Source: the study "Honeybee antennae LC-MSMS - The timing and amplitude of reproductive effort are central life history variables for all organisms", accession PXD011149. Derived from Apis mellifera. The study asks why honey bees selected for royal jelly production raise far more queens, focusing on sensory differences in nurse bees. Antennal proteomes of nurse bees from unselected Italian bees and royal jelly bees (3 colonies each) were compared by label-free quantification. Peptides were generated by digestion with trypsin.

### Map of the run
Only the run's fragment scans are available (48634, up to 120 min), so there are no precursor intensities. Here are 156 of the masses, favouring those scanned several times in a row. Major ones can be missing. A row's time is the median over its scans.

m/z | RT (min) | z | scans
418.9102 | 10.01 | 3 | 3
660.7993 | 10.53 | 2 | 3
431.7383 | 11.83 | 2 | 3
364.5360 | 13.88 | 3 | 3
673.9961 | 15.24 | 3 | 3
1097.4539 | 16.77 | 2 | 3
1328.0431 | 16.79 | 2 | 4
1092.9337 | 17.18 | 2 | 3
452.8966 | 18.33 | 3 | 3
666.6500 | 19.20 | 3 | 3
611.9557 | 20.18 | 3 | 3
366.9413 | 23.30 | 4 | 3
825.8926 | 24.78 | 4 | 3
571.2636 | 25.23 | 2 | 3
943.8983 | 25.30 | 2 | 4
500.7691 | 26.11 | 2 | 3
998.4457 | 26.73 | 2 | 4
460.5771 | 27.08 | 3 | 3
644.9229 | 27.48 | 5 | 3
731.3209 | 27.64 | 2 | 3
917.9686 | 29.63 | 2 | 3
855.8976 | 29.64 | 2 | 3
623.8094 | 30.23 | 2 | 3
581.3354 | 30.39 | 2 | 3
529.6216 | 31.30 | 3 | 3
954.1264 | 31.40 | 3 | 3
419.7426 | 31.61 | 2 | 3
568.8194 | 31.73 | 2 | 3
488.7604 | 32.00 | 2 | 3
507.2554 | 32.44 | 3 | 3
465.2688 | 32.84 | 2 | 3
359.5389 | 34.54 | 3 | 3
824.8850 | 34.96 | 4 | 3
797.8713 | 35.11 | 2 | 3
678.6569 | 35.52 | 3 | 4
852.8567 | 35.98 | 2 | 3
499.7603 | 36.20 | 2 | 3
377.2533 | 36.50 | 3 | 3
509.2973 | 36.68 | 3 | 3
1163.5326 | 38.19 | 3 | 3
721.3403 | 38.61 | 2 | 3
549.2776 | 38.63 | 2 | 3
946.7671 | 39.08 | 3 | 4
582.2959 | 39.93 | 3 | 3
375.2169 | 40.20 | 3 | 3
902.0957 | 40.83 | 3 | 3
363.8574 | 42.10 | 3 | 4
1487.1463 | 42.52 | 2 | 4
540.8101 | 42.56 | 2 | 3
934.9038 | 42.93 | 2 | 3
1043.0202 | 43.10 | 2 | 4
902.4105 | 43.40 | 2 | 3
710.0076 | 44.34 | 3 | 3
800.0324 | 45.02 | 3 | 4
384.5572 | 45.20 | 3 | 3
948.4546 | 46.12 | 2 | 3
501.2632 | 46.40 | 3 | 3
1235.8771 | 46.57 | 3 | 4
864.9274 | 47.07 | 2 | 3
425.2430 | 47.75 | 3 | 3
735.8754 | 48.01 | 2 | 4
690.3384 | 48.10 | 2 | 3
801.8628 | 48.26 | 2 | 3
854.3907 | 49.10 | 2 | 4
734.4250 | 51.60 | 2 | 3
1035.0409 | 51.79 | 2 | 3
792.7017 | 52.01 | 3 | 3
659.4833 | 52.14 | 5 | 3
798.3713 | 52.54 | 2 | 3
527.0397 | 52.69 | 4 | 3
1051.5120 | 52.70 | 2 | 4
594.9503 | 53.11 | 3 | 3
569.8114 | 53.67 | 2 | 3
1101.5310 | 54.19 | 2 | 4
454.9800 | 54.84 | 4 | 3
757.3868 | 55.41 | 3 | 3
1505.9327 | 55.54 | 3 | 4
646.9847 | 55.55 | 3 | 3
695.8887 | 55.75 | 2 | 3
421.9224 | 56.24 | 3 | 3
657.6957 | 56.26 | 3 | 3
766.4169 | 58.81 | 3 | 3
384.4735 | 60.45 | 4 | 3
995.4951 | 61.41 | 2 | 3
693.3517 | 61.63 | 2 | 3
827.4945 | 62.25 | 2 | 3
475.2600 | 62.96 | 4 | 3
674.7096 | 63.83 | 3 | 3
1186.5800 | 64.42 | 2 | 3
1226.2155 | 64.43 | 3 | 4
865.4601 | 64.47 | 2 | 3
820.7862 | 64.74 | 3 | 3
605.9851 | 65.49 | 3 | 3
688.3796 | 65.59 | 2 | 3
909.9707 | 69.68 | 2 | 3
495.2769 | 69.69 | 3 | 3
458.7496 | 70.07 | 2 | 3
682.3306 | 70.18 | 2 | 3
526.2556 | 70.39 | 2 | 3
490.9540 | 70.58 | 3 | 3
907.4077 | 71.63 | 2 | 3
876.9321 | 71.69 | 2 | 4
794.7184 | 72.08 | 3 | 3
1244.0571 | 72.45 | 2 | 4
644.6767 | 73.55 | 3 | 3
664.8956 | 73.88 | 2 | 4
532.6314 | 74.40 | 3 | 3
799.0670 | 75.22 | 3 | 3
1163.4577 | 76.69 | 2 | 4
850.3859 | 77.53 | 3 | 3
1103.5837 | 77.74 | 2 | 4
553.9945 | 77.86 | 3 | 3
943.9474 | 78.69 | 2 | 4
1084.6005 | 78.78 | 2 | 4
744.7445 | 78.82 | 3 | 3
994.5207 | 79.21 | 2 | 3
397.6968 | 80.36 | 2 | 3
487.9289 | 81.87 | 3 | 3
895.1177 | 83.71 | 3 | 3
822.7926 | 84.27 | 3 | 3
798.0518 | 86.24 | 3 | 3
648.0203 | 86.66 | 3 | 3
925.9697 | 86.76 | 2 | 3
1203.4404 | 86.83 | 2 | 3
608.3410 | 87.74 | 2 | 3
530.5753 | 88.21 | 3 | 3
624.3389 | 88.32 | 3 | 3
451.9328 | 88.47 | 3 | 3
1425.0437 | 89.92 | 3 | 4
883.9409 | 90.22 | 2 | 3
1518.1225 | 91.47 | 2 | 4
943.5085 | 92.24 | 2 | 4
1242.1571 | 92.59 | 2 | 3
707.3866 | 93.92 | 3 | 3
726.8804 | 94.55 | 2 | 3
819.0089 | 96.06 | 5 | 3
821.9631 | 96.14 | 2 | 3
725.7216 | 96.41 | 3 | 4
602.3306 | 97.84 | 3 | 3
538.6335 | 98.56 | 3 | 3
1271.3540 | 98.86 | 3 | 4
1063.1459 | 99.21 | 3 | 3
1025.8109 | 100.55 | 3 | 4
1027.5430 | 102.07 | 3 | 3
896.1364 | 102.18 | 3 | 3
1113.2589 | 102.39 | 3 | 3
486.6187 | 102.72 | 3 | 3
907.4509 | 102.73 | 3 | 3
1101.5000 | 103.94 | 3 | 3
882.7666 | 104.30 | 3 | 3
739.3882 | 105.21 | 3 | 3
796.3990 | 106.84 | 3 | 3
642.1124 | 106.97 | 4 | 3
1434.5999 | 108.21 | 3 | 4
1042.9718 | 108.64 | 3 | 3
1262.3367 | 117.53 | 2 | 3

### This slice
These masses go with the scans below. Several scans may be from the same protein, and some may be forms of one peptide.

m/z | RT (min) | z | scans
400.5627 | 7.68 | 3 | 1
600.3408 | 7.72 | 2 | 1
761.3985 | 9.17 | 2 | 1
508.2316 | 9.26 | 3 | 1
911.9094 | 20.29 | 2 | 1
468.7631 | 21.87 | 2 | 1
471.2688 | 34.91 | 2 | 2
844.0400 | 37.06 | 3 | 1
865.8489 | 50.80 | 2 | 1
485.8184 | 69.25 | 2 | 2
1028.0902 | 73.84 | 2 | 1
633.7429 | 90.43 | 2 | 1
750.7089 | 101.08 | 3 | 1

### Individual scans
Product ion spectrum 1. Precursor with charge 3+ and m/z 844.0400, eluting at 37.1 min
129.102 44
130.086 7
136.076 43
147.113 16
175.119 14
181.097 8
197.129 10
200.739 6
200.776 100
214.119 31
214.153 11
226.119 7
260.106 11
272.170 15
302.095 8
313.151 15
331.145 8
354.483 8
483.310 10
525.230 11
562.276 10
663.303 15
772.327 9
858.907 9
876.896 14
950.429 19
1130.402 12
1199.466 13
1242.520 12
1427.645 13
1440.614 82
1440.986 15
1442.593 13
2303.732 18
Labelled peaks:
| m/z | ion |
|---|---|
| 175.119 | y1 |
| 562.276 | y4 |
| 950.429 | y8 |
| 1242.520 | y10 |
| 1440.614 | y12 |
| 876.896 | y15^2 |
| 214.119 | b3 |
| 663.303 | y11-H2O^2 |
| 260.106 | internal AMG |
| 313.151 | internal PTN |
| 331.145 | internal AAMG |
| 525.230 | internal PDPTN |
| 136.076 | imm(Y) |
Best candidate: AAAMGYPDPTNPTYEATTDSYHR selected as M+1, 90%
Protein: Proline dehydrogenase (LOC411808, A0A7M7GPW1)

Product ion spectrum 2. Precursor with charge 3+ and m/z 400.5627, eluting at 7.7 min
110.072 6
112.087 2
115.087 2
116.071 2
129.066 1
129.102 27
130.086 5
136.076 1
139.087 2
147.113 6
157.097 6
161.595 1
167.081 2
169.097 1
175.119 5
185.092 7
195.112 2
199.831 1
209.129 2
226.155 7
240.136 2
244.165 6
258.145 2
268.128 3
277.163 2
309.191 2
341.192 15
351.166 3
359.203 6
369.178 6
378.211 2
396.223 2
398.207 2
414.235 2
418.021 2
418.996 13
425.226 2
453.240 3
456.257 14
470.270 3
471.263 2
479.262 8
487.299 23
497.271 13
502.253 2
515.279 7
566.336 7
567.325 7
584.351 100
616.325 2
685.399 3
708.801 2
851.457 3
Labelled peaks:
| m/z | ion |
|---|---|
| 147.113 | y1 |
| 244.165 | y2 |
| 487.299 | y4 |
| 584.351 | y5 |
| 685.399 | y6 |
| 226.155 | b2 |
| 157.097 | b3^2 |
| 414.235 | b4 |
| 515.279 | b5 |
| 258.145 | b5^2 |
| 616.325 | b6 |
| 129.102 | y1-H2O |
| 130.086 | y1-NH3 |
| 470.270 | y4-NH3 |
| 566.336 | y5-H2O |
| 567.325 | y5-NH3 |
| 209.129 | b2-NH3 |
| 396.223 | b4-H2O |
| 497.271 | b5-H2O |
| 167.081 | internal PS-H2O |
| 185.092 | internal PS |
| 341.192 | internal PSR |
| 112.087 | imm(R-NH3) |
Best candidate: KPSTTTPSRPK, 99%
Protein: Titin (LOC724192, A0A7M7FXL2)

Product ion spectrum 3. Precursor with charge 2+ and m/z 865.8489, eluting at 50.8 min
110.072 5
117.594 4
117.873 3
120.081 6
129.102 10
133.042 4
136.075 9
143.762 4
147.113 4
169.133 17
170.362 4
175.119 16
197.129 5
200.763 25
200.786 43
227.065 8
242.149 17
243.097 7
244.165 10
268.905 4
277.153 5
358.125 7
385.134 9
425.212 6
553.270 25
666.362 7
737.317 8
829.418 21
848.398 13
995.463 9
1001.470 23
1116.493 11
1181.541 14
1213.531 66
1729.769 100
Labelled peaks:
| m/z | ion |
|---|---|
| 175.119 | y1 |
| 425.212 | y3 |
| 553.270 | y5 |
| 666.362 | y6 |
| 829.418 | y7 |
| 1001.470 | y9 |
| 1116.493 | y10 |
| 1213.531 | y11 |
| 243.097 | b2 |
| 358.125 | b3 |
| 242.149 | internal LGA |
| 385.134 | internal PDGD |
| 133.042 | imm(C(cam)) |
| 136.075 | imm(Y) |
Best candidate: (ac)-AEDC(cam)PDGDYLGAYSR, 99%
Protein: Titin (LOC724192, A0A7M7FXL2)

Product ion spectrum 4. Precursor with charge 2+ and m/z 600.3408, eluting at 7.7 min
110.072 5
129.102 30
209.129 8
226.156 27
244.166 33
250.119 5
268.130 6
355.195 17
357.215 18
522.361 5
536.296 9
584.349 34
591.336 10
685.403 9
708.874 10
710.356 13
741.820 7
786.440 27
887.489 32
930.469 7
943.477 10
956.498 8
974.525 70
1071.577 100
The same neutral mass as scan 2, in a different charge state and at about the same time. The peaks in common include that scan's b2, y2, y5 and y6.
Labelled peaks:
| m/z | ion |
|---|---|
| 244.166 | y2 |
| 584.349 | y5 |
| 685.403 | y6 |
| 786.440 | y7 |
| 887.489 | y8 |
| 974.525 | y9 |
| 1071.577 | y10 |
| 536.296 | y10^2 |
| 226.156 | b2 |
| 956.498 | b9 |
| 129.102 | y1-H2O |
| 209.129 | b2-NH3 |
| 591.336 | p-H2O^2 |
Best candidate: KPSTTTPSRPK, 99%
Protein: Titin (LOC724192, A0A7M7FXL2)

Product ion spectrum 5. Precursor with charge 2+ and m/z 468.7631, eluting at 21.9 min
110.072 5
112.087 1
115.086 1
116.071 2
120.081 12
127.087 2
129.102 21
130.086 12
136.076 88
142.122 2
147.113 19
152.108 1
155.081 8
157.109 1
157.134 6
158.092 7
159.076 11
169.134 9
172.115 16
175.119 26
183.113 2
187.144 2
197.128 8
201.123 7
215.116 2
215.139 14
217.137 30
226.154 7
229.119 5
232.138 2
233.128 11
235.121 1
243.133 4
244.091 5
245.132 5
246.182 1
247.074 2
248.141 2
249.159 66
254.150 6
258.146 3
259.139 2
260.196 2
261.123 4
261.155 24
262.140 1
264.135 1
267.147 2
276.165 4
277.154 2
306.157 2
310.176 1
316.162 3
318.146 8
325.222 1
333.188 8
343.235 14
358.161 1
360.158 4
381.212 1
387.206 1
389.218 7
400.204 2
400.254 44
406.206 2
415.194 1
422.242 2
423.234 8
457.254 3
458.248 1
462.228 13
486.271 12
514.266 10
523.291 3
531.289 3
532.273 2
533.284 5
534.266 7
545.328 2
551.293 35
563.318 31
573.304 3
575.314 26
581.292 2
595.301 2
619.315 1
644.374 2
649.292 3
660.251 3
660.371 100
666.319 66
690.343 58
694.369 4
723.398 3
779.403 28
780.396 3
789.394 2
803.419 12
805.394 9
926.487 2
Labelled peaks:
| m/z | ion |
|---|---|
| 147.113 | y1 |
| 246.182 | y2 |
| 343.235 | y3 |
| 400.254 | y4 |
| 563.318 | y5 |
| 660.371 | y6 |
| 277.154 | b2 |
| 129.102 | y1-H2O |
| 130.086 | y1-NH3 |
| 325.222 | y3-H2O |
| 249.159 | a2 |
| 254.150 | internal GPV |
| 318.146 | internal PYG |
| 415.194 | internal PYGP |
| 514.266 | internal PYGPV |
| 136.076 | imm(Y) |
Best candidate: YIPYGPVK, 99%
Protein: Proline dehydrogenase (LOC411808, A0A7M7GPW1)
Probably co-isolated: SAIDQFTR [z=2] - b2 159.076, y1 175.119, y2 276.165, y3 423.234, y4 551.293, y5 666.319, y6 779.403

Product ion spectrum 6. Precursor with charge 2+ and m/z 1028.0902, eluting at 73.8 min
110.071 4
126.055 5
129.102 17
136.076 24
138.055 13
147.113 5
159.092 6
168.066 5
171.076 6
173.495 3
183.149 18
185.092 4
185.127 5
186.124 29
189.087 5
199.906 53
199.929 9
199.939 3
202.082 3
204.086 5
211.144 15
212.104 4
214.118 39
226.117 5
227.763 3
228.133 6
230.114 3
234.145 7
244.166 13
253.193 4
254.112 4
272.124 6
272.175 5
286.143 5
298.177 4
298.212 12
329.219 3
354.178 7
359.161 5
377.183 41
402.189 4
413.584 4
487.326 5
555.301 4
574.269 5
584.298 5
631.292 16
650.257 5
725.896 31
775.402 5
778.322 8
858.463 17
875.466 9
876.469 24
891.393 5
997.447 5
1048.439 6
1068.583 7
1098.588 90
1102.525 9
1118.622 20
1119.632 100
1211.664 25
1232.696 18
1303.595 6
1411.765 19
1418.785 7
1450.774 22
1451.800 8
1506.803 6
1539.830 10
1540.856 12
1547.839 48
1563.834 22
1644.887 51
Labelled peaks:
| m/z | ion |
|---|---|
| 147.113 | y1 |
| 234.145 | y2 |
| 858.463 | y9 |
| 1450.774 | y15 |
| 725.896 | y15^2 |
| 1547.839 | y16 |
| 1644.887 | y17 |
| 185.127 | b2 |
| 298.212 | b3 |
| 129.102 | y1-H2O |
Best candidate: LALLPPPPSTPLPQITAGGSK, 80%
Protein: Titin (LOC724192, A0A7M7FXL2), if the peptide is right

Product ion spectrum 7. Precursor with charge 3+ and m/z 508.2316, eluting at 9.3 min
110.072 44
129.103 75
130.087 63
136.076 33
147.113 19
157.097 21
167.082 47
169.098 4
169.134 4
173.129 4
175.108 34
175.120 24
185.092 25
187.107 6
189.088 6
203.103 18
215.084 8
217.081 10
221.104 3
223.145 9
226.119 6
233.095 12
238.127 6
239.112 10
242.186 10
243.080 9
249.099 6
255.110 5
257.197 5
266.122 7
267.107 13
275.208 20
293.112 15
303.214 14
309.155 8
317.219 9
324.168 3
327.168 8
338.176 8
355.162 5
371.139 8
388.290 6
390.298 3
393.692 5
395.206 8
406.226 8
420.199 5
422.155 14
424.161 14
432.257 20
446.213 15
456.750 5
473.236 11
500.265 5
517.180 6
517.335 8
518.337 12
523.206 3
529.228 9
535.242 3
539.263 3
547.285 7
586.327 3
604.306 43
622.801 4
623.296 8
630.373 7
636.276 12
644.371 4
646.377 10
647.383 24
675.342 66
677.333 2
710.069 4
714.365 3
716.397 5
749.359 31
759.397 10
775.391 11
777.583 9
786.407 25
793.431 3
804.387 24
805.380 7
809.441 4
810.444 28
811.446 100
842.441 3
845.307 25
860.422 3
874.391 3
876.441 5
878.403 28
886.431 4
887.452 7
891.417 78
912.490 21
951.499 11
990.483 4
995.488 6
Labelled peaks:
| m/z | ion |
|---|---|
| 175.120 | y1 |
| 303.214 | y2 |
| 432.257 | y3 |
| 547.285 | y4 |
| 604.306 | y5 |
| 675.342 | y6 |
| 338.176 | y6^2 |
| 804.387 | y7 |
| 891.417 | y8 |
| 446.213 | y8^2 |
| 990.483 | y9 |
| 539.263 | y10^2 |
| 393.692 | y7-H2O^2 |
| 874.391 | y8-NH3 |
| 622.801 | y12-H2O^2 |
| 623.296 | y12-NH3^2 |
| 243.080 | b2-H2O |
| 371.139 | b3-H2O |
| 233.095 | a2 |
Best candidate: EMQGSVSEAGDEKR, 99%
Protein: Proline dehydrogenase (LOC411808, A0A7M7GPW1)

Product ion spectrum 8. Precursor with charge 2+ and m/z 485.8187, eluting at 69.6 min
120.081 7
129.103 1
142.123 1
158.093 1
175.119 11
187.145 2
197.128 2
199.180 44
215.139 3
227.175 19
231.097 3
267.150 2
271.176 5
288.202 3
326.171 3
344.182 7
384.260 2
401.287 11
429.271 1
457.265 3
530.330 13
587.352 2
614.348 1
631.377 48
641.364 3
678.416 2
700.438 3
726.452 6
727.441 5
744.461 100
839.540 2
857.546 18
Labelled peaks:
| m/z | ion |
|---|---|
| 175.119 | y1 |
| 288.202 | y2 |
| 401.287 | y3 |
| 530.330 | y4 |
| 631.377 | y5 |
| 744.461 | y6 |
| 857.546 | y7 |
| 429.271 | y7^2 |
| 227.175 | b2 |
| 158.093 | y1-NH3 |
| 271.176 | y2-NH3 |
| 384.260 | y3-NH3 |
| 614.348 | y5-NH3 |
| 726.452 | y6-H2O |
| 727.441 | y6-NH3 |
| 839.540 | y7-H2O |
| 199.180 | a2 |
| 187.145 | internal LT-CO |
| 197.128 | internal LT-H2O |
| 215.139 | internal LT |
| 231.097 | internal TE |
| 326.171 | internal LTE-H2O |
| 344.182 | internal LTE |
| 457.265 | internal LLTE |
Best candidate: LLLTEILR, 99%
Protein: Proline dehydrogenase (LOC411808, A0A7M7GPW1)

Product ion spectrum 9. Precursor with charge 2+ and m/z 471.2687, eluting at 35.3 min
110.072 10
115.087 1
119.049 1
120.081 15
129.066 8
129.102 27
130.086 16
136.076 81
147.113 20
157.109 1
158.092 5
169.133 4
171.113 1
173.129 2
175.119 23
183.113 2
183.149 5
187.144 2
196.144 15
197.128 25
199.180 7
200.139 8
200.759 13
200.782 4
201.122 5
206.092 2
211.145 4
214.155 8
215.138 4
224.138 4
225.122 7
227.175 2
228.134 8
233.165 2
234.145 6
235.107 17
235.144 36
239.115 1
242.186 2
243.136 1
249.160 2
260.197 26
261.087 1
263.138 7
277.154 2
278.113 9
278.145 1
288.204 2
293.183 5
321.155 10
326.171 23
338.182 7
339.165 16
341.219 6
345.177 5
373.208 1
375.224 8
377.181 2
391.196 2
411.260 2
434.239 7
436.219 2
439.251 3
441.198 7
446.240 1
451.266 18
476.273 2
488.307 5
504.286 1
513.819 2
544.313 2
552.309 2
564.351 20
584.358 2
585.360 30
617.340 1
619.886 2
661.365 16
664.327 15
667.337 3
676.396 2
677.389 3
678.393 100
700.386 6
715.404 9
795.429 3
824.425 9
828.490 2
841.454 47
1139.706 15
Labelled peaks:
| m/z | ion |
|---|---|
| 147.113 | y1 |
| 260.197 | y2 |
| 375.224 | y3 |
| 488.307 | y4 |
| 585.360 | y5 |
| 293.183 | y5^2 |
| 700.386 | y6 |
| 795.429 | b7 |
| 129.102 | y1-H2O |
| 130.086 | y1-NH3 |
| 242.186 | y2-H2O |
| 224.138 | b2-H2O |
| 225.122 | b2-NH3 |
| 339.165 | b3-H2O |
| 436.219 | b4-H2O |
| 664.327 | b6-H2O |
| 214.155 | a2 |
Best candidate: QIDPLDLK, 99%
Protein: Proline dehydrogenase (LOC411808, A0A7M7GPW1)

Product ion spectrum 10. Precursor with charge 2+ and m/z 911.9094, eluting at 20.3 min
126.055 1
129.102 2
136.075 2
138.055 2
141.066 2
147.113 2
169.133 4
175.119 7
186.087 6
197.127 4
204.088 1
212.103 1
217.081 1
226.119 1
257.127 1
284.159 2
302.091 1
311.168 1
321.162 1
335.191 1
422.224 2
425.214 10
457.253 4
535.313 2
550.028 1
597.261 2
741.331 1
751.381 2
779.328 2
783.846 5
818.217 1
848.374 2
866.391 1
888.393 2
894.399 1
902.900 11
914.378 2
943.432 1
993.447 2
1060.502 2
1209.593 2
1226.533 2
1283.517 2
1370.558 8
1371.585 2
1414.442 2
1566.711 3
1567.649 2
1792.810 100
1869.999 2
Labelled peaks:
| m/z | ion |
|---|---|
| 147.113 | y1 |
| 335.191 | y3 |
| 422.224 | y4 |
| 535.313 | y5 |
| 751.381 | y7 |
| 1226.533 | y11 |
| 1283.517 | y12 |
| 1370.558 | y13 |
| 1566.711 | y15 |
| 783.846 | y15^2 |
| 186.087 | b3 |
| 257.127 | b4 |
| 129.102 | y1-H2O |
| 902.900 | p-H2O^2 |
| 284.159 | internal PVS |
Best candidate: GGAAPVSGNMDDSEISSTK, 99%
Protein: Titin (LOC724192, A0A7M7FXL2)

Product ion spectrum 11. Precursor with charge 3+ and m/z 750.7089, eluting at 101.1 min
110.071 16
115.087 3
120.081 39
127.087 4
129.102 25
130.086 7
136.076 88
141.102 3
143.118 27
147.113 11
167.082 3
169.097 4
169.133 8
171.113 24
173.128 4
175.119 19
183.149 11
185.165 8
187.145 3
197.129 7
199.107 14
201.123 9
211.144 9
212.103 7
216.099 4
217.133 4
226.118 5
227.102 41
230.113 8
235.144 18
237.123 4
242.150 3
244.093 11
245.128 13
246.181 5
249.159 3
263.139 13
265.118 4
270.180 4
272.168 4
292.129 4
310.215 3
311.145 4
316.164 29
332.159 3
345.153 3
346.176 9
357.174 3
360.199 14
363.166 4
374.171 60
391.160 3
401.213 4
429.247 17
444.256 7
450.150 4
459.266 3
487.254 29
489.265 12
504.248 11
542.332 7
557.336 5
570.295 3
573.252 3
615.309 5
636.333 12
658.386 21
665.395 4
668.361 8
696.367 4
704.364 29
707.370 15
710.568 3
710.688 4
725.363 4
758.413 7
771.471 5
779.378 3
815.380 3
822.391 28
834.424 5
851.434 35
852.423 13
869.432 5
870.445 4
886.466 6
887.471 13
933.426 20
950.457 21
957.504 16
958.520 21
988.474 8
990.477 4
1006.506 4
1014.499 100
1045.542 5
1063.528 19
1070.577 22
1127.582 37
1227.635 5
Labelled peaks:
| m/z | ion |
|---|---|
| 147.113 | y1 |
| 246.181 | y2 |
| 489.265 | y4 |
| 636.333 | y5 |
| 707.370 | y6 |
| 822.391 | y7 |
| 950.457 | y8 |
| 1063.528 | y9 |
| 171.113 | b2 |
| 270.180 | b3 |
| 129.102 | y1-H2O |
| 130.086 | y1-NH3 |
| 933.426 | y8-NH3 |
| 615.309 | b6-NH3 |
| 1006.506 | b9-H2O |
| 143.118 | a2 |
| 345.153 | internal FNT-H2O |
| 357.174 | internal LQD |
| 363.166 | internal FNT |
| 391.160 | internal FNE |
| 120.081 | imm(F) |
| 136.076 | imm(Y) |
Best candidate: AVVFNTYQTYLQDAFNEVK, 99%
Protein: Proline dehydrogenase (LOC411808, A0A7M7GPW1)

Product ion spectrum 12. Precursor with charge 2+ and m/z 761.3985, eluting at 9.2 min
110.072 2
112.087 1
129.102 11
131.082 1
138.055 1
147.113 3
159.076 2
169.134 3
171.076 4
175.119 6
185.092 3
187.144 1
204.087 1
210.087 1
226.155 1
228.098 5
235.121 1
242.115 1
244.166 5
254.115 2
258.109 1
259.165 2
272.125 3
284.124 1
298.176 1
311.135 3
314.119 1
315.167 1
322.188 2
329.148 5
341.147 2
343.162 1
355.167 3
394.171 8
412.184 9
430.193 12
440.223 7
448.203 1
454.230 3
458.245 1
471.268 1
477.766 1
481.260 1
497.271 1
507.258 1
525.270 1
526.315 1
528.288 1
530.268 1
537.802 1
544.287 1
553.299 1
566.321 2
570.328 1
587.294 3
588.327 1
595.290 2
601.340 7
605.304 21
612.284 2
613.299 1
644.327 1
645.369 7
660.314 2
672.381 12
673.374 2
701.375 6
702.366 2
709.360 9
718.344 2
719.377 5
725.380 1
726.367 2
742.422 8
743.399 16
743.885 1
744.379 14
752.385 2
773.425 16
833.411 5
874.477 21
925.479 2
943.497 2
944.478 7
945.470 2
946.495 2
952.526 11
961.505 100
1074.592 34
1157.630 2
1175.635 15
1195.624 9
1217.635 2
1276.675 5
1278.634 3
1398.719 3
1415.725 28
Labelled peaks:
| m/z | ion |
|---|---|
| 147.113 | y1 |
| 244.166 | y2 |
| 601.340 | y5 |
| 672.381 | y6 |
| 773.425 | y7 |
| 874.477 | y8 |
| 961.505 | y9 |
| 481.260 | y9^2 |
| 1074.592 | y10 |
| 537.802 | y10^2 |
| 1175.635 | y11 |
| 588.327 | y11^2 |
| 1276.675 | y12 |
| 159.076 | b2 |
| 448.203 | b5 |
| 1278.634 | b13 |
| 129.102 | y1-H2O |
| 226.155 | y2-H2O |
| 943.497 | y9-H2O |
| 944.478 | y9-NH3 |
| 1157.630 | y11-H2O |
| 228.098 | b3-H2O |
| 329.148 | b4-H2O |
| 430.193 | b5-H2O |
| 131.082 | a2 |
| 752.385 | p-H2O^2 |
| 112.087 | imm(R-NH3) |
Best candidate: ASSTTISTTASNRPK, 99%
Protein: Titin (LOC724192, A0A7M7FXL2)

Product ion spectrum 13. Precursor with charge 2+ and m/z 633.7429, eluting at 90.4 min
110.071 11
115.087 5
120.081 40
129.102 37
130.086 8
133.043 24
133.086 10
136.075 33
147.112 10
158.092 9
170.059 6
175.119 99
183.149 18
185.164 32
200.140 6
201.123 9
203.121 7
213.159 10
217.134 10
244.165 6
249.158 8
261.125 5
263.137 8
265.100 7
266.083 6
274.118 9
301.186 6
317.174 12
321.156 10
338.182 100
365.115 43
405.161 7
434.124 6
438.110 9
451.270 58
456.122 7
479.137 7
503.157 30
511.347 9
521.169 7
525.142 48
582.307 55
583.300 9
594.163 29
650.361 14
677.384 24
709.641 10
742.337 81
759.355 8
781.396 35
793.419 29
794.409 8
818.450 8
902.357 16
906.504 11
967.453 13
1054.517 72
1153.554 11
Labelled peaks: no ion series assigned
Best candidate: unassigned

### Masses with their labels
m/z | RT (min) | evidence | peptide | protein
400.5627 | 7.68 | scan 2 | KPSTTTPSRPK | Titin (A0A7M7FXL2)
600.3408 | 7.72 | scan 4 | KPSTTTPSRPK | Titin (A0A7M7FXL2)
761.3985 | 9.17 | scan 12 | ASSTTISTTASNRPK | Titin (A0A7M7FXL2)
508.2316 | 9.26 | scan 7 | EMQGSVSEAGDEKR | Proline dehydrogenase (A0A7M7GPW1)
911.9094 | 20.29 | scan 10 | GGAAPVSGNMDDSEISSTK | Titin (A0A7M7FXL2)
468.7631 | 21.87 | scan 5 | YIPYGPVK | Proline dehydrogenase (A0A7M7GPW1)
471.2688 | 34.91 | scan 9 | QIDPLDLK | Proline dehydrogenase (A0A7M7GPW1)
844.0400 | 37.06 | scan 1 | AAAMGYPDPTNPTYEATTDSYHR selected as M+1 | Proline dehydrogenase (A0A7M7GPW1)
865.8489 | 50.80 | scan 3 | (ac)-AEDC(cam)PDGDYLGAYSR | Titin (A0A7M7FXL2)
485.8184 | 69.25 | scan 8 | LLLTEILR | Proline dehydrogenase (A0A7M7GPW1)
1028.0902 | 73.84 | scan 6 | LALLPPPPSTPLPQITAGGSK (uncertain) | Titin (A0A7M7FXL2), if the peptide is right
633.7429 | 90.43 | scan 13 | no label | -
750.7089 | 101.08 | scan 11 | AVVFNTYQTYLQDAFNEVK | Proline dehydrogenase (A0A7M7GPW1)

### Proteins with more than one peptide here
- Scans 1, 5, 7, 8, 9 and 11: 6 peptides of Proline dehydrogenase (LOC411808, A0A7M7GPW1). These scans cover residues 58-65, 170-183, 412-430, 460-482, 561-568 and 594-601 of its 619 residues.
- Scans 2, 3, 4, 10 and 12: 4 peptides of Titin (LOC724192, A0A7M7FXL2). These scans cover residues 2-16, 884-902, 1697-1707 and 1836-1850 of its 1989 residues. Scan 6 may belong here too.